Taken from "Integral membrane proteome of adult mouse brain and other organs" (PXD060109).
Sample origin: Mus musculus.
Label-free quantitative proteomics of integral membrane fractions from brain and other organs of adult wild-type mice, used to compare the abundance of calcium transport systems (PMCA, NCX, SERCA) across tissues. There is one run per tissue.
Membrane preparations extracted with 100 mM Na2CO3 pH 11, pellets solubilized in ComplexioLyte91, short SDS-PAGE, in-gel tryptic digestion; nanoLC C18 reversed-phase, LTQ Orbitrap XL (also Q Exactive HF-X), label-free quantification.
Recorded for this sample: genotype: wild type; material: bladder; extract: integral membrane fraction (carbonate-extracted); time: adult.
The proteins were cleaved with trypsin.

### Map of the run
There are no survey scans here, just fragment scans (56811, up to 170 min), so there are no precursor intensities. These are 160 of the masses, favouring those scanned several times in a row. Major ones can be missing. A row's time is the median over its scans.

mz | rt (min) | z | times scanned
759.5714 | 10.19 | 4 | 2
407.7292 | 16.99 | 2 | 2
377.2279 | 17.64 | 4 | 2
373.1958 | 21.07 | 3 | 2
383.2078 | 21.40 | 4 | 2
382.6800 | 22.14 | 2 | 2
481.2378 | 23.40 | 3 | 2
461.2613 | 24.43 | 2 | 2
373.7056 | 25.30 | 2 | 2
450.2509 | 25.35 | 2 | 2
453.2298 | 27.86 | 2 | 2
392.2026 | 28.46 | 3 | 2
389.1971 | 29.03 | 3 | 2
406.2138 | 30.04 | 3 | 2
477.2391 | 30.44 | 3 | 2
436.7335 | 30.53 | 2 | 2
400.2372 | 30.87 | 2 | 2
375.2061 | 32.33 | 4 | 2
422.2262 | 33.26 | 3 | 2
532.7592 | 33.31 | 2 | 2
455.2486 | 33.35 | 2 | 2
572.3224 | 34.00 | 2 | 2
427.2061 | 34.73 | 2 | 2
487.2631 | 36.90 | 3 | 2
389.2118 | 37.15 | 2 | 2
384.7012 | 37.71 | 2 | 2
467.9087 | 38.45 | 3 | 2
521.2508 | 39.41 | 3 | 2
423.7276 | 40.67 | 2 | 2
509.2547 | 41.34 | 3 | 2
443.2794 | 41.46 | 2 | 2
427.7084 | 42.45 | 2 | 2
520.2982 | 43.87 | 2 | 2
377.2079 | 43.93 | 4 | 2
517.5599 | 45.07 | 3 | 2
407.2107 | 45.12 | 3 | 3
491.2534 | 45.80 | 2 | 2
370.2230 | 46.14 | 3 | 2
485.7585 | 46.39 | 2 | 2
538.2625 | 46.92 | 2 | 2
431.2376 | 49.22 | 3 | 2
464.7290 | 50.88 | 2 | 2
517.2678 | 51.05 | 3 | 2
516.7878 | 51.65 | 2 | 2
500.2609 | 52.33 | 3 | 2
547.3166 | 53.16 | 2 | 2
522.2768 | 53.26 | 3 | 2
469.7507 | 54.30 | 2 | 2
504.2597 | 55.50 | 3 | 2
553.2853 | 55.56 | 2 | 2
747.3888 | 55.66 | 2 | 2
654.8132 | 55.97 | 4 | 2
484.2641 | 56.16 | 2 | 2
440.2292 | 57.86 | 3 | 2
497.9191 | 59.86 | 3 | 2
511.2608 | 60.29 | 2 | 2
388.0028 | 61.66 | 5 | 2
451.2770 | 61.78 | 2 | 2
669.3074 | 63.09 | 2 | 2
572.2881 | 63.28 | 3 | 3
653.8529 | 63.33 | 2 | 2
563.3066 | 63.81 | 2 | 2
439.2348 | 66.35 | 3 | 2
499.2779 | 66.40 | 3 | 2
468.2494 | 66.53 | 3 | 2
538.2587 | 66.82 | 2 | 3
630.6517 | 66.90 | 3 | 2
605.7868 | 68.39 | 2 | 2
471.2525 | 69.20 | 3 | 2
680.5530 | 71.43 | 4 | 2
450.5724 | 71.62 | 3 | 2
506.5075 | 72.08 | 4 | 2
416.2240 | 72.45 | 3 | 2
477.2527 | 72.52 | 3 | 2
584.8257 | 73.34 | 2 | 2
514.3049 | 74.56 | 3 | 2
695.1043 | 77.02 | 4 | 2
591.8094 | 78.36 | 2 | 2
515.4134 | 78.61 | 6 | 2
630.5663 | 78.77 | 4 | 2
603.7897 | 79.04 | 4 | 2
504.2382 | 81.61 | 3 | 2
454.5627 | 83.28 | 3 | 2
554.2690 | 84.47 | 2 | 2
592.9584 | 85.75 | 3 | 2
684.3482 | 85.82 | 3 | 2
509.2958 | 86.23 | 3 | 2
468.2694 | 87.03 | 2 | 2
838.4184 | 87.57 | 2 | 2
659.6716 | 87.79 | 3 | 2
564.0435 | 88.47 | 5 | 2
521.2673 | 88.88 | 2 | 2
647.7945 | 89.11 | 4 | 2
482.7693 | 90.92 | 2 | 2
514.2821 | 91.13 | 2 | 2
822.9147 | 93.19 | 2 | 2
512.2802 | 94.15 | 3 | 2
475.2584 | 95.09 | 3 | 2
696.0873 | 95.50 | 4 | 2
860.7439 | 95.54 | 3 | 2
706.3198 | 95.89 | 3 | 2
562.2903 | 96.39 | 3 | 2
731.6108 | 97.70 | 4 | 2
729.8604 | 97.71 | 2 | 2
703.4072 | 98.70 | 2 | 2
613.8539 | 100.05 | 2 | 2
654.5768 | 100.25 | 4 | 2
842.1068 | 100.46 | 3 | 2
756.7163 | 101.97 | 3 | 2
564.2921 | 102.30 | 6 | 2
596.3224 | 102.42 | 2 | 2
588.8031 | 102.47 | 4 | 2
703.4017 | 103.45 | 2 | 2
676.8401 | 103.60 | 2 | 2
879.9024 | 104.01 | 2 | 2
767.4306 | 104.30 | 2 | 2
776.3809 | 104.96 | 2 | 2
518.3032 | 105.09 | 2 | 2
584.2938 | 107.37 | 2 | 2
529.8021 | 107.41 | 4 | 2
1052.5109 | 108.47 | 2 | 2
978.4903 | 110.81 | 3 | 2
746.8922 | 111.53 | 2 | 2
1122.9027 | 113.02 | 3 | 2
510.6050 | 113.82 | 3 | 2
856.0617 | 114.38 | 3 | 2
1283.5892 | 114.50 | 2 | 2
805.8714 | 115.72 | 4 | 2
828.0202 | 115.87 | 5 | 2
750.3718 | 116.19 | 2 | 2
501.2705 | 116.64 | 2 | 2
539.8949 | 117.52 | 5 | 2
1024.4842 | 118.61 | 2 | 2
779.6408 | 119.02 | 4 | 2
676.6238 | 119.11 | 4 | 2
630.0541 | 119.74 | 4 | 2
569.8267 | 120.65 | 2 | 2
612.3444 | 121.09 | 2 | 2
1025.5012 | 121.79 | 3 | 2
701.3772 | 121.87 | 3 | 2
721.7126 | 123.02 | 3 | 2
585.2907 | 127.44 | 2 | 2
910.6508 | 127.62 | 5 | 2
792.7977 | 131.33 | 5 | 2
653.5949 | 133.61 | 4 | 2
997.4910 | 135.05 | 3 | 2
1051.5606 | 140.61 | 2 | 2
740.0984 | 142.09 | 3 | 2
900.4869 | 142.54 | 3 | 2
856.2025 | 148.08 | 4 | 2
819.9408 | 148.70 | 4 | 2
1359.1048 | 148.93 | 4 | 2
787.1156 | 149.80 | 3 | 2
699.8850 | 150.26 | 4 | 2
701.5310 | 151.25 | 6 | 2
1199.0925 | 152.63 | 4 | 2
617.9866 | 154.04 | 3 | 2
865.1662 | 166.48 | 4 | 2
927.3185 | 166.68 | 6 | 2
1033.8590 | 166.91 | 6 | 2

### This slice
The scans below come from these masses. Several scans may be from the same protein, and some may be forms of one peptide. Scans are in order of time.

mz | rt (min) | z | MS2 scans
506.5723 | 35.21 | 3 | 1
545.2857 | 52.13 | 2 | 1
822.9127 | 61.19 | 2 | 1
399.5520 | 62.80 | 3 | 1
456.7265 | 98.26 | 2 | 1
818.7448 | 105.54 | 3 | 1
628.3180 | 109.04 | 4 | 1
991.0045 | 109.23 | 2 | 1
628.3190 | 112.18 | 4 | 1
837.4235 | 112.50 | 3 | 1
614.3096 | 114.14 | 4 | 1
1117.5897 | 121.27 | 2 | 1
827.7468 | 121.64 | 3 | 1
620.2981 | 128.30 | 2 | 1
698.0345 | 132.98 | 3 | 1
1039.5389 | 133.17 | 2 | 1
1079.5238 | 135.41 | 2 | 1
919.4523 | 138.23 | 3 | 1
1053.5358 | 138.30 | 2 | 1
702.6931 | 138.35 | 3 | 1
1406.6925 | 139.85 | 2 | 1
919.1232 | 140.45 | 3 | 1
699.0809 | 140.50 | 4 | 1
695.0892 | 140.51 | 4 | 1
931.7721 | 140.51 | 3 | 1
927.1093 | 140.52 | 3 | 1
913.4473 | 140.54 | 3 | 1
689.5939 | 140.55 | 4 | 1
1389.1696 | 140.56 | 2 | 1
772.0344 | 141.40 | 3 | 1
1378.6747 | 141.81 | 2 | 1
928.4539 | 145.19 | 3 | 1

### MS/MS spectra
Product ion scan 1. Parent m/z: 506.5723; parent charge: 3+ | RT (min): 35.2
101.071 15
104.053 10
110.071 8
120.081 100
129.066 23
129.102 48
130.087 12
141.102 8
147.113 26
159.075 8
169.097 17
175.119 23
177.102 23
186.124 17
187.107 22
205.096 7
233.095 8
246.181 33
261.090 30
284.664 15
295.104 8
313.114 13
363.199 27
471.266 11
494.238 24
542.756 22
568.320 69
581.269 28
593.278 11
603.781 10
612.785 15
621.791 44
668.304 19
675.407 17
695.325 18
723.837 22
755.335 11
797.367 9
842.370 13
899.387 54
Fragment ions: imm(F) = 120.081, y9 = 899.387, y12 2+ = 621.791, y5 = 581.269, y3 = 363.199, y4 = 494.238, GF-CO internal = 177.102, b2 = 129.066, y1 = 175.119, y10 2+ = 542.756, y14 2+ = 723.837, y6 = 668.304, y13 2+ = 695.325, y12-H2O 2+ = 612.785, a2 = 101.071, y8 = 842.370, y11 2+ = 593.278, y7 = 755.335, imm(M) = 104.053, GT internal = 159.075, MT internal = 233.095, GF internal = 205.096
Top hit: AGFGTK(+57.02)GSSSSMTSR
Certainty: fairly confident

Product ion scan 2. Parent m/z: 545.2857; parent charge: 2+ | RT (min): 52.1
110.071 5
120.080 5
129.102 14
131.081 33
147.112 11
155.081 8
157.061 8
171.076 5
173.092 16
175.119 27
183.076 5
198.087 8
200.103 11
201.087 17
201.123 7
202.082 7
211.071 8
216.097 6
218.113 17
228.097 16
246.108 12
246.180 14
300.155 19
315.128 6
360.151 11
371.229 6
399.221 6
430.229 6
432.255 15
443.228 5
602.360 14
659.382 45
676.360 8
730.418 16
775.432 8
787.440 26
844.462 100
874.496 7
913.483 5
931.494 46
Fragment ions: y10 = 844.462, y11 = 931.494, y7 = 659.382, a1 = 131.081, y1 = 175.119, y9 = 787.440, a2 = 218.113, y8 = 730.418, b2-H2O = 228.097, y4 = 432.255, y6 = 602.360, b2 = 246.108, b4 = 360.151, SGG internal = 202.082, SL internal = 201.123, LGSL internal = 371.229, y11-H2O = 913.483
Top hit: (+57.02)-TSGGAGGLGSLR
Certainty: leaning

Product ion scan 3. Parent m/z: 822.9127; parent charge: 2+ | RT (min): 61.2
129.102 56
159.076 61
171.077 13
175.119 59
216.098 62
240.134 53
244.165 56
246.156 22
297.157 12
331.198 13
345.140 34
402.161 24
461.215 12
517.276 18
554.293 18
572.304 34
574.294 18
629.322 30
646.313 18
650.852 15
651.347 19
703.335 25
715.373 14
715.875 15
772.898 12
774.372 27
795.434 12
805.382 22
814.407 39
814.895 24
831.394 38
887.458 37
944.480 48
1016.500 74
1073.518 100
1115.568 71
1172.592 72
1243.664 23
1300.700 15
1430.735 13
Fragment ions: y8 = 1073.518, y9 = 1172.592, b2 = 216.098, y1 = 175.119, y7 = 944.480, prec-NH3 2+ = 814.407, y6 = 831.394, b5 = 572.304, b3 = 345.140, y5 = 703.335, y4 = 574.294, b5-H2O = 554.293, y11 2+ isotope = 715.875, y10 2+ = 650.852, y11 2+ = 715.373, y3 = 461.215
Top hit: TNEKVELQELND(+57.02)R
Certainty: leaning
Competing matches: TNEKVELQE(+57.02)LNDR, doubtful
Positional isomers that this scan does not fully resolve.

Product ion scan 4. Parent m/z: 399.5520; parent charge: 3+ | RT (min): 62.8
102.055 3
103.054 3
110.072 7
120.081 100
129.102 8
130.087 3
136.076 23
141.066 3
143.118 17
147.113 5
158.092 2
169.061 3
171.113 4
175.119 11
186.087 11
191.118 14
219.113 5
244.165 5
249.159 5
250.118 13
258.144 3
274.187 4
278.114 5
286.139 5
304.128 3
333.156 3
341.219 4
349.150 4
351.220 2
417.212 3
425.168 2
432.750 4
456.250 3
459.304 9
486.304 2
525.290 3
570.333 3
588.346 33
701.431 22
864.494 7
Fragment ions: imm(F) = 120.081, y4 = 588.346, imm(Y) = 136.076, y5 = 701.431, a2 = 191.118, NY-CO internal = 250.118, y1 = 175.119, AN internal = 186.087, y3 = 459.304, y6 = 864.494, NY internal = 278.114, b2 = 219.113, y6 2+ = 432.750, y2 = 274.187, ANY internal = 349.150, b3 = 333.156, y4-H2O = 570.333, y8 2+ = 525.290, imm(E) = 102.055, y5 2+ = 351.220, y1-NH3 = 158.092
Top hit: FANYIEK(+57.02)VR
Certainty: leaning

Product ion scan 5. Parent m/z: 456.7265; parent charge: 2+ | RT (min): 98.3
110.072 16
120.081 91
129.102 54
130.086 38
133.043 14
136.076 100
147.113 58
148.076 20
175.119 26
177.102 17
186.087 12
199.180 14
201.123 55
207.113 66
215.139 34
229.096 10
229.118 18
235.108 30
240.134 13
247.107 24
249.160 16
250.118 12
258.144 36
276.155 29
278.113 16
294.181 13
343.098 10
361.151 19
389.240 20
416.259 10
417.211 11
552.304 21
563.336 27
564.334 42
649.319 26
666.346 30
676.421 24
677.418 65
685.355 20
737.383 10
Fragment ions: imm(Y) = 136.076, imm(F) = 120.081, y1 = 147.113, y1-H2O = 129.102, y1-NH3 = 130.086, y2-H2O = 258.144, y5 = 666.346, y2 = 276.155, y5-NH3 = 649.319, b2 = 247.107, y4 = 552.304, y3 = 389.240, a1 = 148.076, b3 = 361.151, NY internal = 278.113, AN internal = 186.087, NY-CO internal = 250.118, y6 = 737.383, b2-H2O = 229.096
Top hit: (+27.99)-FANYIEK
Certainty: fairly confident

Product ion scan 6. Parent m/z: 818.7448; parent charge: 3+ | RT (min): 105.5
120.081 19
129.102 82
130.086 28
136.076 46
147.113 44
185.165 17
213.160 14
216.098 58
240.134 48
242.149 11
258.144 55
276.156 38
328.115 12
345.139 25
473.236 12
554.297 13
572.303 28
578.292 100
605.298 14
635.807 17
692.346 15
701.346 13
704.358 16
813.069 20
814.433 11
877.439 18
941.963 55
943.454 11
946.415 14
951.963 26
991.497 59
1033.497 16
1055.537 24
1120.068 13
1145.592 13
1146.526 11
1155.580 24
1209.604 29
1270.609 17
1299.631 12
Fragment ions: y9 2+ = 578.292, y1-H2O = 129.102, y16 2+ = 991.497, b2 = 216.098, y2-H2O = 258.144, y15 2+ = 941.963, imm(Y) = 136.076, y1 = 147.113, y2 = 276.156, y1-NH3 = 130.086, b5 = 572.303, b16 2+ = 951.963, b3 = 345.139, y9 = 1155.580, y17 2+ = 1055.537, prec-NH3 3+ = 813.069, imm(F) = 120.081, y14 2+ = 877.439, y10 = 1270.609, y10 2+ = 635.807, b17 2+ = 1033.497, y11 2+ = 692.346, y18 2+ = 1120.068, b5-H2O = 554.297, b6 = 701.346, b3-NH3 = 328.115, b11 = 1299.631, b4 = 473.236, b7 = 814.433, b16-NH3 2+ = 943.454, LQ internal = 242.149
Top hit: TNEKVELQELN(+0.98)DRFANYIEK
Certainty: confident

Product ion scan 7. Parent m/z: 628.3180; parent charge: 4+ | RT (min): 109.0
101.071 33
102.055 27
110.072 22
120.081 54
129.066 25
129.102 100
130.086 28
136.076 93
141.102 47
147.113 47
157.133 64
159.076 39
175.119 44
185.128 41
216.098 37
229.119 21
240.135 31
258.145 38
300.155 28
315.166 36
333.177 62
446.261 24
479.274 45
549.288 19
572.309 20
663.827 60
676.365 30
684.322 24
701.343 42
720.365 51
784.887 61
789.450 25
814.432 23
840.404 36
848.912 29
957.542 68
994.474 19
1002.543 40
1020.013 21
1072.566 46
Compared with scan 6, the neutral mass is about 56.03 Da heavier. Recurring here: scan 6's b2, b5, b6, b7 and y1. Shifted by that mass, divided by the ion's charge: scan 6's y10 2+ to 663.827, y11 2+ to 720.365.
Fragment ions: y1-H2O = 129.102, imm(Y) = 136.076, y2 = 333.177, y12 2+ = 784.887, y10 2+ = 663.827, imm(F) = 120.081, y11 2+ = 720.365, y1 = 147.113, b6 = 701.343, EK internal = 258.145, b2 = 216.098, y13-NH3 2+ = 840.404, y2-H2O = 315.166, imm(Q) = 101.071, EK-H2O internal = 240.135, y13 2+ = 848.912, IE(+57.02) internal = 300.155, y1-NH3 = 130.086, imm(E) = 102.055, y3 = 446.261, b6-NH3 = 684.322, b7 = 814.432, VE internal = 229.119, b5 = 572.309, y8 2+ = 549.288
Top hit: TNEKVELQELNDRFANYIE(+57.02)K
Certainty: fairly confident

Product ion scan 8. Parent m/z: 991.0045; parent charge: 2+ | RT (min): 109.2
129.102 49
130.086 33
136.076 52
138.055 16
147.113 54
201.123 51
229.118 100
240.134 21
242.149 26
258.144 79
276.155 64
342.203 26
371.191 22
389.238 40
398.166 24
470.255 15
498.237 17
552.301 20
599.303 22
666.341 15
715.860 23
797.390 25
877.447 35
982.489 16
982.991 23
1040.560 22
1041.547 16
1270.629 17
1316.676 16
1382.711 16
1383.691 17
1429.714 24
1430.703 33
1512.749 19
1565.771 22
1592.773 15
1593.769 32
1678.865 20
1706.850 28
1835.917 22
Against scan 5, the neutral mass is about 1068.56 Da heavier. The peaks in common include that scan's y1, y2, y3, y4 and y5. Moved by the same mass: that scan's b3 to 1429.714 (b12 here).
Fragment ions: b2 = 229.118, y2-H2O = 258.144, y2 = 276.155, y1 = 147.113, imm(Y) = 136.076, a2 = 201.123, y1-H2O = 129.102, y3 = 389.238, y1-NH3 = 130.086, LQ internal = 242.149, b3 = 342.203, b12 = 1429.714, prec-NH3 2+ isotope = 982.991, ELQ internal = 371.191, y8 = 1040.560, b5 = 599.303, y4 = 552.301, y11 = 1382.711, prec-NH3 2+ = 982.489, b13 = 1592.773, y5 = 666.341, b4 = 470.255
Top hit: VELQELNDRFANYIEK
Certainty: confident

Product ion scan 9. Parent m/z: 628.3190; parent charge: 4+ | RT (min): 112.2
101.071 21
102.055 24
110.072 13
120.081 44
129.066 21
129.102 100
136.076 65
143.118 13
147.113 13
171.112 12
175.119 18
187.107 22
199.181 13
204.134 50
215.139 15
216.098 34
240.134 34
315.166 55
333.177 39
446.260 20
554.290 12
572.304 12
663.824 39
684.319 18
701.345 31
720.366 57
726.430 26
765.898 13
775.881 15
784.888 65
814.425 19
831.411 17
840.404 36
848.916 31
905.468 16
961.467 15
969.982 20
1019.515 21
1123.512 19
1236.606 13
Same precursor as scan 7, but 3 min later. The peaks in common include scan 7's b7, y1, y2, y3, y10 2+, y11 2+, y12 2+ and y13 2+.
Fragment ions: y1-H2O = 129.102, y12 2+ = 784.888, imm(Y) = 136.076, y11 2+ = 720.366, y2-H2O = 315.166, imm(F) = 120.081, y2 = 333.177, y10 2+ = 663.824, y13-NH3 2+ = 840.404, b2 = 216.098, b6 = 701.345, y13 2+ = 848.916, imm(E) = 102.055, y16 2+ = 1019.515, imm(Q) = 101.071, y15 2+ = 969.982, y3 = 446.260, b7 = 814.425, b6-NH3 = 684.319, y15-NH3 2+ = 961.467, y12-H2O 2+ = 775.881, y1 = 147.113, b5-H2O = 554.290, b5 = 572.304
Top hit: TNEKVELQELNDRFANYIE(+57.02)K
Certainty: tentative
Competing matches: TNEKVELQELNDRFANYIEK(+57.02), doubtful
Positional isomers that this scan does not fully resolve.

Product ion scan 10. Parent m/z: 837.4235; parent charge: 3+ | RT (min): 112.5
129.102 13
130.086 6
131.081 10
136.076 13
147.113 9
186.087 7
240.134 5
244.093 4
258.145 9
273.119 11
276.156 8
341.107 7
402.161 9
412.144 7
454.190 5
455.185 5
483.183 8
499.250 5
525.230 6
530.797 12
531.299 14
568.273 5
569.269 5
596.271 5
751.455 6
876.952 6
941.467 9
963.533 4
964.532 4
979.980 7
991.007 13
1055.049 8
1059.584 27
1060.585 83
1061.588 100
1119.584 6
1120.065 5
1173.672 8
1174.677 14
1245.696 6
Fragment ions: y1-H2O = 129.102, y16 2+ = 991.007, imm(Y) = 136.076, b2 = 273.119, a1 = 131.081, y1 = 147.113, y2-H2O = 258.145, b3 = 402.161, y15 2+ = 941.467, y2 = 276.156, y17 2+ = 1055.049, b16 2+ = 979.980, y1-NH3 = 130.086, y14 2+ = 876.952, y18 2+ = 1119.584
Top hit: (+57.02)-TNEKVELQELNDRFANYIEK
Certainty: doubtful

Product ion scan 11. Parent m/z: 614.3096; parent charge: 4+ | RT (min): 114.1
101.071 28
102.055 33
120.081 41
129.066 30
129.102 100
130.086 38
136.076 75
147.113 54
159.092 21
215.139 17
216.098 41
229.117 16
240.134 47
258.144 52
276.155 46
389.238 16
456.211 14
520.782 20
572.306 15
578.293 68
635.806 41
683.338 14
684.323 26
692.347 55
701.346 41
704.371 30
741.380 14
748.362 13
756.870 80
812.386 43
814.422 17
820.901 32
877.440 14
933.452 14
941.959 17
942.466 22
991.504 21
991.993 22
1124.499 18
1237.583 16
Same neutral mass as scan 6, at another charge, but 9 min later. The peaks in common include scan 6's y1, y2, y9 2+, y10 2+, y11 2+, y14 2+, y15 2+ and y16 2+.
Fragment ions: y1-H2O = 129.102, y12 2+ = 756.870, imm(Y) = 136.076, y9 2+ = 578.293, y11 2+ = 692.347, y1 = 147.113, y2-H2O = 258.144, y2 = 276.155, y13-NH3 2+ = 812.386, b2 = 216.098, imm(F) = 120.081, y10 2+ = 635.806, b6 = 701.346, y1-NH3 = 130.086, imm(E) = 102.055, y13 2+ = 820.901, imm(Q) = 101.071, b6-NH3 = 684.323, y15 2+ isotope = 942.466, y16 2+ = 991.504, y8 2+ = 520.782, b7 = 814.422, y15 2+ = 941.959, VE internal = 229.117, y3 = 389.238, b5 = 572.306, y14 2+ = 877.440, y15-NH3 2+ = 933.452, b6-H2O = 683.338, b4-NH3 = 456.211, y12-NH3 2+ = 748.362
Top hit: TNEKVELQELN(+0.98)DRFANYIEK
Certainty: confident

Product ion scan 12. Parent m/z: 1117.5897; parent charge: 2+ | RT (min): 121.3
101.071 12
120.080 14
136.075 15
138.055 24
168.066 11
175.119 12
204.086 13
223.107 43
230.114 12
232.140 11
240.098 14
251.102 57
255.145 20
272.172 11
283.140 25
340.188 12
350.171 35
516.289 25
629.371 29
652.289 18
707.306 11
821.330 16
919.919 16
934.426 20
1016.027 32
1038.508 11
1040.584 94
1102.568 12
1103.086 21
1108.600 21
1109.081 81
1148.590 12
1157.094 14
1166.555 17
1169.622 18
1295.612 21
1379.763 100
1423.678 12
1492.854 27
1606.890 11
Fragment ions: prec-NH3 2+ = 1109.081, prec-H2O 2+ = 1108.600, y2-NH3 = 255.145, imm(F) = 120.080, b12 = 1148.590, y1 = 175.119, y2 = 272.172
Top hit: RTFGGAPGFSLGSPLSSPVFPR
Certainty: tentative

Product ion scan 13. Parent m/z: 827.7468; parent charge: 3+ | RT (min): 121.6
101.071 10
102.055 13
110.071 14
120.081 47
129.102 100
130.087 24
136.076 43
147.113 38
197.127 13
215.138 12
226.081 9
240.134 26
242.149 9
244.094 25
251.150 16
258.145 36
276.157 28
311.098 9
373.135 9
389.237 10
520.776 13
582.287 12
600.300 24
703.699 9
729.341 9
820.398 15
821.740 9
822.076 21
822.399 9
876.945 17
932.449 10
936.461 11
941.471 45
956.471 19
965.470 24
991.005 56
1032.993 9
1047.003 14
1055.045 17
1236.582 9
Compared with scan 5, this peptide measures about 1568.78 Da heavier. Shared peaks include that scan's y1, y2 and y3.
Fragment ions: y1-H2O = 129.102, y16 2+ = 991.005, imm(F) = 120.081, y15 2+ = 941.471, imm(Y) = 136.076, y1 = 147.113, y2-H2O = 258.145, y2 = 276.157, b2 = 244.094, y1-NH3 = 130.087, b5 = 600.300, b16 2+ = 965.470, prec-NH3 3+ = 822.076, b16-H2O 2+ = 956.471, y14 2+ = 876.945, y17 2+ = 1055.045, y13 2+ = 820.398, b17 2+ = 1047.003, a1 = 102.055, y8 2+ = 520.776, b5-H2O = 582.287, imm(Q) = 101.071, y3 = 389.237, y15-H2O 2+ = 932.449, b3 = 373.135, prec-H2O 3+ = 821.740, y17 3+ = 703.699, LQ internal = 242.149, b2-H2O = 226.081, b6 = 729.341
Top hit: (+27.99)-TNEKVELQELNDRFANYIEK
Certainty: fairly confident

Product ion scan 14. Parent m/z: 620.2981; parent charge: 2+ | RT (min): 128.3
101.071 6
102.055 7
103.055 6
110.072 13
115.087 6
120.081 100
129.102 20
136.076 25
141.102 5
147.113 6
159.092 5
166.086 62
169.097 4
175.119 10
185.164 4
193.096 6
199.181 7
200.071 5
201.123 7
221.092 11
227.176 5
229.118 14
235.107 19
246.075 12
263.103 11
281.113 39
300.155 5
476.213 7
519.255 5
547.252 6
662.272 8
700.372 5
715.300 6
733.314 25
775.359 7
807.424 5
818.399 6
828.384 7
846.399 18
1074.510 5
Fragment ions: imm(F) = 120.081, y1 = 166.086, y2 = 281.113, imm(Y) = 136.076, b8 = 733.314, b9 = 846.399, LD internal = 229.118, YG internal = 221.092, y2-H2O = 263.103, LL-CO internal = 199.181, LD-CO internal = 201.123, imm(E) = 102.055, b9-H2O = 828.384, b5 = 476.213, a9 = 818.399, YG-CO internal = 193.096, b6 = 547.252, b8-H2O = 715.300, a2 = 141.102, LL internal = 227.176, b11 = 1074.510, a6 = 519.255, GEL internal = 300.155, b2 = 169.097
Top hit: APSYGAGELLDF
Certainty: confident

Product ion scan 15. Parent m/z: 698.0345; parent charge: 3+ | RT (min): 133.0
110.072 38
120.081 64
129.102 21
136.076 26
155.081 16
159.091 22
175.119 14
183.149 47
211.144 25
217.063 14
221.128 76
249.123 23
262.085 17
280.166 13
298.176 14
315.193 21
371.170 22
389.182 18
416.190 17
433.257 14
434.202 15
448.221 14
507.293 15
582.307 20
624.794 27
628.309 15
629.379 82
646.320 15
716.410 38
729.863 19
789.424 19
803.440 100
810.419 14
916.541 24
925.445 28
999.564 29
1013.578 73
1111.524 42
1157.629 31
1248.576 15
Fragment ions: y7 = 803.440, y5 = 629.379, a2 = 221.128, y9 = 1013.578, imm(F) = 120.081, PL-CO internal = 183.149, y6 = 716.410, y11 = 1157.629, PL internal = 211.144, b2 = 249.123, y5 2+ = 315.193, PGFS internal = 389.182, b5-H2O = 416.190, PG internal = 155.081, y9 2+ = 507.293, b5 = 434.202, y3 = 433.257, SPL internal = 298.176, SPL-H2O internal = 280.166
Top hit: TFGGAPGFSLGSPLSSPVFPR(+14.02)
Certainty: doubtful

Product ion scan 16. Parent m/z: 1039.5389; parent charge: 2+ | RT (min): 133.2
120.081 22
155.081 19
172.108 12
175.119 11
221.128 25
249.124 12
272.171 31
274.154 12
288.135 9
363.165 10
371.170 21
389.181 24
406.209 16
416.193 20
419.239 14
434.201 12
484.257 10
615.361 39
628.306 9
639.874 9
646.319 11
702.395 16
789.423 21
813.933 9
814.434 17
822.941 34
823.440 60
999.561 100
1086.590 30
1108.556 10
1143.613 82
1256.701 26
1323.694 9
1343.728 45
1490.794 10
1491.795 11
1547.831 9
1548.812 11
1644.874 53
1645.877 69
Fragment ions: y9 = 999.561, y11 = 1143.613, y16 isotope = 1645.877, y16 2+ isotope = 823.440, y16 = 1644.874, y13 = 1343.728, y5 = 615.361, y16 2+ = 822.941, y2 = 272.171, y10 = 1086.590, y12 = 1256.701, a2 = 221.128, PGFS internal = 389.181, imm(F) = 120.081, y7 = 789.423, b5-H2O = 416.193, PG internal = 155.081, y16-NH3 2+ = 814.434, y6 = 702.395, a5 = 406.209, y3 = 419.239, b2 = 249.124, b5 = 434.201, y14 isotope = 1491.795, y1 = 175.119, b4 = 363.165, y14 = 1490.794, y16-H2O 2+ = 813.933, y15 = 1547.831, b3-H2O = 288.135
Top hit: TFGGAPGFSLGSPLSSPVFPR
Certainty: confident

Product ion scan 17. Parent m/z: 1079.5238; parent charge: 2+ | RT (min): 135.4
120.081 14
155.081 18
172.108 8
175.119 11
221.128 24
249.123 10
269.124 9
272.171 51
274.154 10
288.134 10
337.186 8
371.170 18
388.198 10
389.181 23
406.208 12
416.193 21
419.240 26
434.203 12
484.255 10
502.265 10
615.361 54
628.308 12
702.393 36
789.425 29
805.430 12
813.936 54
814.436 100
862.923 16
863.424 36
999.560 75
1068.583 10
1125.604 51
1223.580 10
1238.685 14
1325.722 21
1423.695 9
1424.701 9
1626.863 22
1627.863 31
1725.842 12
Relative to scan 16, the neutral mass is about 79.97 Da heavier. Shared peaks include scan 16's b5, y1, y2, y3, y5, y6, y7 and y9. Shifted by that mass, divided by the ion's charge: that scan's y11 to 1223.580, y13 to 1423.695, y16 2+ to 862.923.
Fragment ions: y16-H3PO4 2+ isotope = 814.436, y9 = 999.560, y16-H3PO4 2+ = 813.936, y5 = 615.361, y11-H3PO4 = 1125.604, y2 = 272.171, y6 = 702.393, y16-H3PO4 isotope = 1627.863, y7 = 789.425, y3 = 419.240, a2 = 221.128, PGFS internal = 389.181, y16-H3PO4 = 1626.863, y13-H3PO4 = 1325.722, b5-H2O = 416.193, PG internal = 155.081, y16 2+ = 862.923, imm(F) = 120.081, y12-H3PO4 = 1238.685, a5 = 406.208, b5 = 434.203, y1 = 175.119, y11 = 1223.580, PGFSL internal = 502.265, y10-H3PO4 = 1068.583, b2 = 249.123, b3-H2O = 288.134, y13 isotope = 1424.701, y13 = 1423.695
Top hit: TFGGAPGFSLGS(+79.97)PLSSPVFPR
Certainty: confident

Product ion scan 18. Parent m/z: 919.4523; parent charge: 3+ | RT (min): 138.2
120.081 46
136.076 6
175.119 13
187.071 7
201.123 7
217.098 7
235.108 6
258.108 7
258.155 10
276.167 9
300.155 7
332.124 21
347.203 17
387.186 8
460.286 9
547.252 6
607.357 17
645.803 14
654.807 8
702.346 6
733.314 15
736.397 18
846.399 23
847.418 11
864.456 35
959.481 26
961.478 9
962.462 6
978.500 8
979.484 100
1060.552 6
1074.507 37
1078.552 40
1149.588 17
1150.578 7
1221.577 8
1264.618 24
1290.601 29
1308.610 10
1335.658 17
Against scan 14, the neutral mass is about 1516.75 Da heavier. Recurring here: that scan's b6, b8, b9 and b11.
Fragment ions: y8 = 979.484, imm(F) = 120.081, y9 = 1078.552, b11 = 1074.507, y7 = 864.456, b13-H2O = 1290.601, b10 = 959.481, y11 = 1264.618, b9 = 846.399, y6 = 736.397, y12 = 1335.658, y10 = 1149.588, y5 = 607.357, y3 = 347.203, b8 = 733.314, y1 = 175.119, y2-H2O = 258.155, b13 = 1308.610, y8-H2O = 961.478, y4 = 460.286, y2 = 276.167, b12 = 1221.577, SLAD internal = 387.186, GEL internal = 300.155, SL internal = 201.123, QE internal = 258.108, GE internal = 187.071, FS-H2O internal = 217.098, b6 = 547.252, imm(Y) = 136.076, y8-NH3 = 962.462, FS internal = 235.108
Top hit: APSYGAGELLDFSLADAVN(+0.98)QEFLATR
Certainty: confident

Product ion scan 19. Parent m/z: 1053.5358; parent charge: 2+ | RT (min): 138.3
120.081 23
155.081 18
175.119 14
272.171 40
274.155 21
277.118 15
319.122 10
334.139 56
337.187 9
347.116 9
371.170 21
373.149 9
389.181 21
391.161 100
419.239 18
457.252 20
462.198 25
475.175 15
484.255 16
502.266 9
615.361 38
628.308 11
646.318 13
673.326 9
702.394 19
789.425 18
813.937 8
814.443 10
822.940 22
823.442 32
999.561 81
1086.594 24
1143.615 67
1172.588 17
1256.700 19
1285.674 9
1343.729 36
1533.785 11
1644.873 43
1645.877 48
Compared with scan 16, this peptide measures about 27.99 Da heavier. Shared peaks include that scan's y7, y9, y10, y11, y12, y13, y16 and y16 2+. Moved by the same mass: that scan's b2 to 277.118, b4 to 391.161, b5 to 462.198.
Fragment ions: b4 = 391.161, y9 = 999.561, y11 = 1143.615, b3 = 334.139, y16 isotope = 1645.877, y16 = 1644.873, y2 = 272.171, y5 = 615.361, y13 = 1343.729, y16 2+ isotope = 823.442, b5 = 462.198, y10 = 1086.594, imm(F) = 120.081, y16 2+ = 822.940, PGFS internal = 389.181, y12 = 1256.700, y6 = 702.394, y7 = 789.425, y3 = 419.239, PG internal = 155.081, b2 = 277.118, y1 = 175.119, y16-H2O 2+ isotope = 814.443, PGFSL internal = 502.266, b4-H2O = 373.149, y16-H2O 2+ = 813.937
Top hit: (+27.99)-TFGGAPGFSLGSPLSSPVFPR
Certainty: fairly confident

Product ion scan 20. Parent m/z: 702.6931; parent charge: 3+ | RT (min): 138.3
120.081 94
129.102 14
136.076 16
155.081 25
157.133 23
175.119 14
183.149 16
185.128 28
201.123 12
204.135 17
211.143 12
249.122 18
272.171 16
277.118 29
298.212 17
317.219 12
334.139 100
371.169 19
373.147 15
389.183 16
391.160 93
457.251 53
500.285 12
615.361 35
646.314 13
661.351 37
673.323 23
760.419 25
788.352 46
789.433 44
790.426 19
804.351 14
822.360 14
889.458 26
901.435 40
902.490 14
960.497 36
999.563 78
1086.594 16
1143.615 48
The same neutral mass as scan 19, in a different charge state and at about the same time. The peaks in common include that scan's b3, b4, y1, y2, y5, y9, y10 and y11.
Fragment ions: b3 = 334.139, imm(F) = 120.081, b4 = 391.160, y9 = 999.563, y11 = 1143.615, y5 = 615.361, b2 = 277.118, PG internal = 155.081, a2 = 249.122, y10 = 1086.594, PL-CO internal = 183.149, y2 = 272.171, PGFS internal = 389.183, b4-H2O = 373.147, y1 = 175.119, y9 2+ = 500.285, PL internal = 211.143, SL internal = 201.123
Top hit: (+27.99)-TFGGAPGFSLGSPLSSPVFPR
Certainty: fairly confident

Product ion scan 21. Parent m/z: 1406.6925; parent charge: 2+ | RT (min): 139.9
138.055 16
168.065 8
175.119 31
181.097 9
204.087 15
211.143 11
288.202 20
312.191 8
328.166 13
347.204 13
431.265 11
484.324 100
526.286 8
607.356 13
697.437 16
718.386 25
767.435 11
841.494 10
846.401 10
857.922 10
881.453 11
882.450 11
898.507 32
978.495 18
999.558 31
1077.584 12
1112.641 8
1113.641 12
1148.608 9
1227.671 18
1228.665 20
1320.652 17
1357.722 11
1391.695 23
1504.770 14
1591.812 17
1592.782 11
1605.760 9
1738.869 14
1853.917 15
Compared with scan 18, the neutral mass is about 56.04 Da heavier. Recurring here: scan 18's b9, y1, y3 and y5. Shifted by that mass: scan 18's y11 to 1320.652, y12 to 1391.695.
Fragment ions: y1 = 175.119, y6-H2O = 718.386, y12 = 1391.695, y8 = 978.495, y11 = 1320.652, y14 = 1591.812, y16 = 1853.917, y13 = 1504.770, y15 = 1738.869, y5 = 607.356, y3 = 347.204, y9 = 1077.584, b9 = 846.401, y10 = 1148.608
Top hit: APSYGAGELLDFSLAD(+57.02)AVNQEFLATR
Certainty: fairly confident

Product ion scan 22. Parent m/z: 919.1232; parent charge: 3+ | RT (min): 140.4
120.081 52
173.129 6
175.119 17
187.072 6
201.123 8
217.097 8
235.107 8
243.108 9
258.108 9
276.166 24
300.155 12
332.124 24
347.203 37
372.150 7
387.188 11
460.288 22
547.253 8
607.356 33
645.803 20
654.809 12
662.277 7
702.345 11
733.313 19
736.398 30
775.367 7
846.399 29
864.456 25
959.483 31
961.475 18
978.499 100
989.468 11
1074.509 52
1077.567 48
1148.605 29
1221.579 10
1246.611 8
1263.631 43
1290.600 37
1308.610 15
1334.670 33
Relative to scan 21, the neutral mass is about 57.02 Da lighter. The peaks in common include that scan's b9, y1, y3, y5, y8, y9 and y10. Moved by the same mass: that scan's y11 to 1263.631, y12 to 1334.670.
Fragment ions: y8 = 978.499, b11 = 1074.509, imm(F) = 120.081, y9 = 1077.567, y11 = 1263.631, y3 = 347.203, b13-H2O = 1290.600, y12 = 1334.670, y5 = 607.356, b10 = 959.483, y6 = 736.398, y10 = 1148.605, b9 = 846.399, y7 = 864.456, y2 = 276.166, y4 = 460.288, b8 = 733.313, y8-NH3 = 961.475, y1 = 175.119, b13 = 1308.610, GEL internal = 300.155, SLAD internal = 387.188, b12 = 1221.579, QE internal = 258.108, NQ internal = 243.108, y11-NH3 = 1246.611, SL internal = 201.123, FS-H2O internal = 217.097, FS internal = 235.107, b6 = 547.253, NQE internal = 372.150, GE internal = 187.072, SL-CO internal = 173.129
Top hit: APSYGAGELLDFSLADAVNQEFLATR
Certainty: confident

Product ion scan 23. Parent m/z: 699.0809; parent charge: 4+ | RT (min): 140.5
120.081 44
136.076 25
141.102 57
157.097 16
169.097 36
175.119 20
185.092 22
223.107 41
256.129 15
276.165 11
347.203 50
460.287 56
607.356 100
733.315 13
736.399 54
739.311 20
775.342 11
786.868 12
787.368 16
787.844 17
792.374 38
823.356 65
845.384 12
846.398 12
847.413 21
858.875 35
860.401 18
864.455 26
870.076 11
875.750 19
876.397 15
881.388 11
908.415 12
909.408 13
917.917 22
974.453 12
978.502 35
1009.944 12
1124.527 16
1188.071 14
Against scan 21, the neutral mass is about 19.08 Da lighter. The peaks in common include scan 21's b9, y1, y3, y5 and y8.
Fragment ions: y5 = 607.356, a2 = 141.102, y4 = 460.287, y6 = 736.399, y3 = 347.203, imm(F) = 120.081, b2 = 169.097, y8 = 978.502, y7 = 864.455, imm(Y) = 136.076, y16 2+ = 917.917, PS internal = 185.092, y1 = 175.119, y15 2+ = 860.401, y14 2+ isotope = 787.368, PS-CO internal = 157.097, b3 = 256.129, y22 2+ = 1188.071, b8 = 733.315, y16-NH3 2+ = 909.408, b9 = 846.398, y14 2+ = 786.868, y17 2+ = 974.453, y2 = 276.165
Top hit: APSYGAGELLDFSLADAVNQEFLATR and a calcium ion in place of two protons (+37.947 Da), position not fixed by the fragments
Certainty: fairly confident

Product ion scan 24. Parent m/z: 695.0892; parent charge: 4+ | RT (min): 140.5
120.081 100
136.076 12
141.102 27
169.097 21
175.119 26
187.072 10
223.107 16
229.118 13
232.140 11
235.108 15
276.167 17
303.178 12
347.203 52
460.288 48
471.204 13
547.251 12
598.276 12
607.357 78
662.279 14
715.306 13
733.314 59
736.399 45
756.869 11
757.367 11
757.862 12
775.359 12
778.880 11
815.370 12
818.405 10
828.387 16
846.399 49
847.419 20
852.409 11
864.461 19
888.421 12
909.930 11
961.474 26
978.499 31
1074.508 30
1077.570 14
Relative to scan 22, this peptide measures about 21.98 Da heavier. Shared peaks include that scan's y2, y3, y4, y5, y6, y7, y8 and y9.
Fragment ions: imm(F) = 120.081, y5 = 607.357, b8 = 733.314, y3 = 347.203, b9 = 846.399, y4 = 460.288, y6 = 736.399, y8 = 978.499, b11 = 1074.508, a2 = 141.102, y1 = 175.119, y8-NH3 = 961.474, b2 = 169.097, y7 = 864.461, y2 = 276.167, b9-H2O = 828.387, FS internal = 235.108, y9 = 1077.570, LD internal = 229.118, b8-H2O = 715.306, b6 = 547.251, imm(Y) = 136.076, y16 2+ = 909.930, y14 2+ = 778.880, GE internal = 187.072, a9 = 818.405
Top hit: APSYGAGELLDFSLADAVNQEFLATR plus a sodium ion in place of a proton (+21.982 Da), site not determined
Certainty: fairly confident

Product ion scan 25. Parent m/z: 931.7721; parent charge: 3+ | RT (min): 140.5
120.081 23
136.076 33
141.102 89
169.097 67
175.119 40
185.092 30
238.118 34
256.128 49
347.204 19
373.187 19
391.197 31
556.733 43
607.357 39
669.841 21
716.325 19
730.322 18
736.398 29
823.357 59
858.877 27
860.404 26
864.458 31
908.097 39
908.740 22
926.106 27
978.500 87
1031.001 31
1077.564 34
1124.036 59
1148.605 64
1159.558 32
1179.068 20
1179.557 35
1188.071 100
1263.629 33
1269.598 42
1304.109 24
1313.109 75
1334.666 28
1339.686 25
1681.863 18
Same neutral mass as scan 23, in a different charge state and at about the same time. A modification may sit on another residue here, which would move the fragments between the two sites. The peaks in common include that scan's b3, y1, y3, y5, y6, y7, y8 and y22 2+.
Fragment ions: y22 2+ = 1188.071, a2 = 141.102, y8 = 978.500, y24 2+ = 1313.109, b2 = 169.097, y10 = 1148.605, y20 2+ = 1124.036, b3 = 256.128, y23 2+ = 1269.598, y1 = 175.119, y25 3+ = 908.097, y5 = 607.357, y22-NH3 2+ = 1179.557, b3-H2O = 238.118, y9 = 1077.564, imm(Y) = 136.076, y11 = 1263.629, y21 2+ = 1159.558, y18 2+ = 1031.001, y7 = 864.458, PS internal = 185.092, y6 = 736.398, y12 = 1334.666, prec-NH3 3+ = 926.106, y24-H2O 2+ = 1304.109, imm(F) = 120.081, y22-H2O 2+ = 1179.068, y3 = 347.204, y15 = 1681.863
Top hit: APSYGAGELLDFSLADAVNQEFLATR plus a calcium ion in place of two protons (+37.947 Da), site not determined
Certainty: fairly confident

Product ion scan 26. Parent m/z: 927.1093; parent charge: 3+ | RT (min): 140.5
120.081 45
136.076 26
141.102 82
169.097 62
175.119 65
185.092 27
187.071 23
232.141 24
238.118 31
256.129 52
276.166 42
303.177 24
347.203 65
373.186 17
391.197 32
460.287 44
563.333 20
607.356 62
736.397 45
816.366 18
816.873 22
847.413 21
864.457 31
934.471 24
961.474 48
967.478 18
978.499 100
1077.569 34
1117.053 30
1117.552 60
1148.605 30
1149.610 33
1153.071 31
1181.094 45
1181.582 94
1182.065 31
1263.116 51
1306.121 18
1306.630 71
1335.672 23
Compared with scan 22, this peptide measures about 23.96 Da heavier. The peaks in common include that scan's y3, y4, y5, y6, y7, y8, y9 and y10.
Fragment ions: y8 = 978.499, a2 = 141.102, y3 = 347.203, y1 = 175.119, y5 = 607.356, b2 = 169.097, b3 = 256.129, y8-NH3 = 961.474, y6 = 736.397, imm(F) = 120.081, y4 = 460.287, y2 = 276.166, y9 = 1077.569, y10 isotope = 1149.610, b3-H2O = 238.118, y7 = 864.457, y10 = 1148.605, PS internal = 185.092, imm(Y) = 136.076, GE internal = 187.071, y24 2+ = 1306.121
Top hit: APSYGAGELLDFSLADAVNQEFLATR with an aluminium ion in place of three protons (+23.958 Da); the site is not settled
Certainty: fairly confident

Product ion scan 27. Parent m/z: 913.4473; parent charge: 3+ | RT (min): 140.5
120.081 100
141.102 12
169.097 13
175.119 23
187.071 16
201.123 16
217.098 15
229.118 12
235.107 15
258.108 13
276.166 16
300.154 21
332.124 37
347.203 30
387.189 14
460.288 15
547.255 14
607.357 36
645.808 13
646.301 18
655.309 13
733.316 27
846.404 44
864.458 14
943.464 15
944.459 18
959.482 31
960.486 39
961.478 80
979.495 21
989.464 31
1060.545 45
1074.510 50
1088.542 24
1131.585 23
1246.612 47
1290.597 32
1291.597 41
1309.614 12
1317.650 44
Compared with scan 22, the neutral mass is about 17.03 Da lighter. The peaks in common include scan 22's b10, b11, y1, y2, y3, y4, y5 and y7. Shifted by that mass: scan 22's y8 to 961.478, y9 to 1060.545, y10 to 1131.585, y11 to 1246.612, y12 to 1317.650.
Fragment ions: imm(F) = 120.081, y8 = 961.478, b11 = 1074.510, y11 = 1246.612, y9 = 1060.545, b9 = 846.404, y12 = 1317.650, b13-H2O isotope = 1291.597, y5 = 607.357, b13-H2O = 1290.597, b10 = 959.482, y3 = 347.203, b8 = 733.316, y10 = 1131.585, y1 = 175.119, GEL internal = 300.154, y8-NH3 = 944.459, y2 = 276.166, SL internal = 201.123, GE internal = 187.071, FS-H2O internal = 217.098, y4 = 460.288, y8-H2O = 943.464, FS internal = 235.107, SLAD internal = 387.189, b6 = 547.255, y7 = 864.458, QE internal = 258.108, b2 = 169.097, a2 = 141.102, LD internal = 229.118
Top hit: APSYGAGELLDFSLADAVN(-17.03)QEFLATR
Certainty: leaning

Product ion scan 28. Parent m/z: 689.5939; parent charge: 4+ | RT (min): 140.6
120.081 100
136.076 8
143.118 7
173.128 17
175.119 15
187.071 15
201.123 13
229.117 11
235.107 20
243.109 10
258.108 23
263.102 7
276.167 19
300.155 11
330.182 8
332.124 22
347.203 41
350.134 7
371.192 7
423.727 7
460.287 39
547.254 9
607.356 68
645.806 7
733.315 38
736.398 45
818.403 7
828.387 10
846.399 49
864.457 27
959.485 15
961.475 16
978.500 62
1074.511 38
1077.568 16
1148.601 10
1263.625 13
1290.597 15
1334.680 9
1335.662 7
The same neutral mass as scan 22, in a different charge state and at about the same time. The peaks in common include that scan's y5, y6, y7, y8, y9, y10, y11 and y12.
Fragment ions: imm(F) = 120.081, y5 = 607.356, y8 = 978.500, b9 = 846.399, y6 = 736.398, y3 = 347.203, y4 = 460.287, b11 = 1074.511, b8 = 733.315, y7 = 864.457, QE internal = 258.108, DFS-H2O internal = 332.124, FS internal = 235.107, y2 = 276.167, SL-CO internal = 173.128, y9 = 1077.568, y8-NH3 = 961.475, b13-H2O = 1290.597, y1 = 175.119, b10 = 959.485, GE internal = 187.071, y11 = 1263.625, SL internal = 201.123, LD internal = 229.117, GEL internal = 300.155, b9-H2O = 828.387, y10 = 1148.601, NQ internal = 243.109, y12 = 1334.680, b6 = 547.254, imm(Y) = 136.076, a9 = 818.403, DFS internal = 350.134, y7-H2O 2+ = 423.727, DF internal = 263.102, AGEL internal = 371.192
Top hit: APSYGAGELLDFSLADAVNQEFLATR
Certainty: confident

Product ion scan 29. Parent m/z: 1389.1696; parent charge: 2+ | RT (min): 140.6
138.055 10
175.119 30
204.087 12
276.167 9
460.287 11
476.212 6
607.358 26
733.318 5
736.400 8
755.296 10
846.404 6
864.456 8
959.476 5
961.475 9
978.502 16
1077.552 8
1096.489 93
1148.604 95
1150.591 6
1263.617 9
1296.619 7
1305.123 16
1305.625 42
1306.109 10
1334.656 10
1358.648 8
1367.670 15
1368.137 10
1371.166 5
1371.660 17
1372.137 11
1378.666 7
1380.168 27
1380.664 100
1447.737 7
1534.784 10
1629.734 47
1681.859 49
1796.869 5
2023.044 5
Same neutral mass as scan 24, at another charge and at about the same time. A modification may sit on another residue here, which would move the fragments between the two sites. Shared peaks include scan 24's y1, y2, y4, y5, y6, y7, y8 and y9.
Fragment ions: prec-NH3 2+ = 1380.664, y10 = 1148.604, b11 = 1096.489, y15 = 1681.859, b16 = 1629.734, y24 2+ isotope = 1305.625, y1 = 175.119, prec-H2O 2+ = 1380.168, y5 = 607.358, y8 = 978.502, y24 2+ = 1305.123, y4 = 460.287, b8 = 755.296, y14 = 1534.784, y12 = 1334.656, y11 = 1263.617, y2 = 276.167, y8-NH3 = 961.475, y6 = 736.400, y7 = 864.456, y9 = 1077.552, y13 = 1447.737, y24-NH3 2+ = 1296.619, b5 = 476.212, y16 = 1796.869, y18 = 2023.044
Top hit: APSYGAGELLDFSLADAVNQEFLATR with a sodium ion in place of a proton (+21.982 Da); the site is not settled
Certainty: fairly confident

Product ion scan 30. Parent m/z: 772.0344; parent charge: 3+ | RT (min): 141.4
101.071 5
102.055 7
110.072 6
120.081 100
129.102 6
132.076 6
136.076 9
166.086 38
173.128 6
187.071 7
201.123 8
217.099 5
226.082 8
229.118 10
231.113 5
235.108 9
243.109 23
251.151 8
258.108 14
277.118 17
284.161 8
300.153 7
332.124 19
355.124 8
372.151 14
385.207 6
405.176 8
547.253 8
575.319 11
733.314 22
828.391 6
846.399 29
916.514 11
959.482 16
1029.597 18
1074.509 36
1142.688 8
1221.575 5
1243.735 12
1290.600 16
Against scan 28, the neutral mass is about 441.27 Da lighter. Recurring here: scan 28's b6, b8, b9, b10 and b11. Shifted by that mass: that scan's y5 to 166.086 (y1 here).
Fragment ions: imm(F) = 120.081, y1 = 166.086, b11 = 1074.509, b9 = 846.399, NQ internal = 243.109, b8 = 733.314, y2-H2O = 277.118, b13-H2O = 1290.600, b10 = 959.482, NQE internal = 372.151, QE internal = 258.108, LD internal = 229.118, FS internal = 235.108, imm(Y) = 136.076, SL internal = 201.123, b6 = 547.253, y3-H2O = 405.176, imm(E) = 102.055, GEL internal = 300.153, GE internal = 187.071, SL-CO internal = 173.128, b9-H2O = 828.391, FS-H2O internal = 217.099, b12 = 1221.575, imm(Q) = 101.071
Top hit: APSYGAGELLDFSLADAVNQEF
Certainty: fairly confident

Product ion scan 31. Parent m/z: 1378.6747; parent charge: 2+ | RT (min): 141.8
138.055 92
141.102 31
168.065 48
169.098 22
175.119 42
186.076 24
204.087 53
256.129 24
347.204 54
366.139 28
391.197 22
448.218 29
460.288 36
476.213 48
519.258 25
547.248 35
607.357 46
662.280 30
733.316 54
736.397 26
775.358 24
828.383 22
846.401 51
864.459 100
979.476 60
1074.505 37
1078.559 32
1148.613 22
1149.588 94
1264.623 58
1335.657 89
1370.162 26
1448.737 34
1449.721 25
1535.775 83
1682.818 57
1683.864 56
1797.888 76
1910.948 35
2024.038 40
Same neutral mass as scan 18, in a different charge state, but 4 min later. The peaks in common include that scan's y5, y6, y7, y8, y9, y10, y11 and y12.
Fragment ions: y7 = 864.459, y10 = 1149.588, y12 = 1335.657, y14 = 1535.775, y16 = 1797.888, y8 = 979.476, y11 = 1264.623, y15 = 1682.818, y3 = 347.204, b8 = 733.316, b9 = 846.401, b5 = 476.213, y5 = 607.357, y1 = 175.119, y18 = 2024.038, b11 = 1074.505, y4 = 460.288, b6 = 547.248, y17 = 1910.948, y13 = 1448.737, y9 = 1078.559, a2 = 141.102, a5 = 448.218, y6 = 736.397, prec-NH3 2+ = 1370.162, a6 = 519.258, b3 = 256.129, b9-H2O = 828.383, b2 = 169.098
Top hit: APSYGAGELLDFSLADAVN(+0.98)QEFLATR
Certainty: confident

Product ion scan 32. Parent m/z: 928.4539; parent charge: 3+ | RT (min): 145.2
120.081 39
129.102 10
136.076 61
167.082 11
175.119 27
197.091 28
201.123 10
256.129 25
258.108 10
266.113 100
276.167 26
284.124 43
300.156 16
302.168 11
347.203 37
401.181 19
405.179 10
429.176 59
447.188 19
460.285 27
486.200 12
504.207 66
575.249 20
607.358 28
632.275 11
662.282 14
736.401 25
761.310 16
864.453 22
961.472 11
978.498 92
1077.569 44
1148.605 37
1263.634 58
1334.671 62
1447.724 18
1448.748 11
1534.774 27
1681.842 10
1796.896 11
Compared with scan 22, the neutral mass is about 27.99 Da heavier. Recurring here: that scan's y5, y6, y7, y8, y9, y10, y11 and y12. Moved by the same mass: scan 22's b6 to 575.249, b8 to 761.310.
Fragment ions: b3-H2O = 266.113, y8 = 978.498, b5 = 504.207, y12 = 1334.671, imm(Y) = 136.076, b4-H2O = 429.176, y11 = 1263.634, y9 = 1077.569, b3 = 284.124, imm(F) = 120.081, y3 = 347.203, y10 = 1148.605, b2 = 197.091, y5 = 607.358, y14 = 1534.774, y1 = 175.119, y4 = 460.285, y2 = 276.167, a3 = 256.129, y6 = 736.401, y7 = 864.453, b6 = 575.249, b4 = 447.188, b8 = 761.310, GEL internal = 300.156, b5-H2O = 486.200, b7 = 632.275, y8-NH3 = 961.472, y16 = 1796.896, SL internal = 201.123, QEF internal = 405.179, QE internal = 258.108, y15 = 1681.842
Top hit: (+27.99)-APSYGAGELLDFSLADAVNQEFLATR
Certainty: fairly confident

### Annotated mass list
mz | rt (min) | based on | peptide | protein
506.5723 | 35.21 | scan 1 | AGFGTK(+57.02)GSSSSMTSR | Des
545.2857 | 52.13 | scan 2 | (+57.02)-TSGGAGGLGSLR (uncertain) | Des, if the peptide is right
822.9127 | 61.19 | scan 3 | TNEKVELQELND(+57.02)R (uncertain) | Des (or a close relative), if the peptide is right
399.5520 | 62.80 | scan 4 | FANYIEK(+57.02)VR (uncertain) | Des, if the peptide is right
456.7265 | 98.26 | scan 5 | (+27.99)-FANYIEK | Des
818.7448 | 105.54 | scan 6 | TNEKVELQELN(+0.98)DRFANYIEK | Des
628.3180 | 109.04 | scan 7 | TNEKVELQELNDRFANYIE(+57.02)K | Des
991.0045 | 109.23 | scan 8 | VELQELNDRFANYIEK | Des
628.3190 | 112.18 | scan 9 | TNEKVELQELNDRFANYIE(+57.02)K (uncertain) | Des, if the peptide is right
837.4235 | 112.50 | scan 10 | (+57.02)-TNEKVELQELNDRFANYIEK (only a guess) | Des, if the peptide is right
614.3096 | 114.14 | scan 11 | TNEKVELQELN(+0.98)DRFANYIEK | Des
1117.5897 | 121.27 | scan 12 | RTFGGAPGFSLGSPLSSPVFPR (uncertain) | Des, if the peptide is right
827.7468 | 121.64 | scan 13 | (+27.99)-TNEKVELQELNDRFANYIEK | Des
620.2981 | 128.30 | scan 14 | APSYGAGELLDF | Des
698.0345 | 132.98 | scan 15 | TFGGAPGFSLGSPLSSPVFPR(+14.02) (only a guess) | Des, if the peptide is right
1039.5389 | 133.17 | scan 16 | TFGGAPGFSLGSPLSSPVFPR | Des
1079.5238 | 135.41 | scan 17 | TFGGAPGFSLGS(+79.97)PLSSPVFPR | Des
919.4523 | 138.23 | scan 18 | APSYGAGELLDFSLADAVN(+0.98)QEFLATR | Des
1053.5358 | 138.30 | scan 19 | (+27.99)-TFGGAPGFSLGSPLSSPVFPR | Des
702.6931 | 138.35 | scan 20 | (+27.99)-TFGGAPGFSLGSPLSSPVFPR | Des
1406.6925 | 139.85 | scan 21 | APSYGAGELLDFSLAD(+57.02)AVNQEFLATR | Des
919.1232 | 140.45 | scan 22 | APSYGAGELLDFSLADAVNQEFLATR | Des
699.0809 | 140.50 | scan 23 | APSYGAGELLDFSLADAVNQEFLATR and a calcium ion in place of two protons (+37.947 Da), position not fixed by the fragments | Des
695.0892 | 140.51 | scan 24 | APSYGAGELLDFSLADAVNQEFLATR with a sodium ion in place of a proton (+21.982 Da); the site is not settled | Des
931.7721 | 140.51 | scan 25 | APSYGAGELLDFSLADAVNQEFLATR with a calcium ion in place of two protons (+37.947 Da) (unlocalised) | Des
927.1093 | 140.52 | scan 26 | APSYGAGELLDFSLADAVNQEFLATR + an aluminium ion in place of three protons (+23.958 Da) (site open) | Des
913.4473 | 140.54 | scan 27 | APSYGAGELLDFSLADAVN(-17.03)QEFLATR (uncertain) | Des, if the peptide is right
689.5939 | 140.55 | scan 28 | APSYGAGELLDFSLADAVNQEFLATR | Des
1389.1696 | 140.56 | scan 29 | APSYGAGELLDFSLADAVNQEFLATR, carrying a sodium ion in place of a proton (+21.982 Da) at an undetermined site | Des
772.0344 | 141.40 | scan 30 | APSYGAGELLDFSLADAVNQEF | Des
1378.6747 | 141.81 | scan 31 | APSYGAGELLDFSLADAVN(+0.98)QEFLATR | Des
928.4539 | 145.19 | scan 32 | (+27.99)-APSYGAGELLDFSLADAVNQEFLATR | Des

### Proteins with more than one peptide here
- Scans 1, 5, 6, 7, 8, 11, 13, 14, 16, 17, 18, 19, 20, 21, 22, 23, 24, 25, 26, 28, 29, 30, 31 and 32: 8 peptides of Desmin (Des, P31001). These scans cover residues 17-52 and 79-124 of its 469 residues. Scans 2, 3, 4, 9, 10, 12, 15 and 27 may belong here too.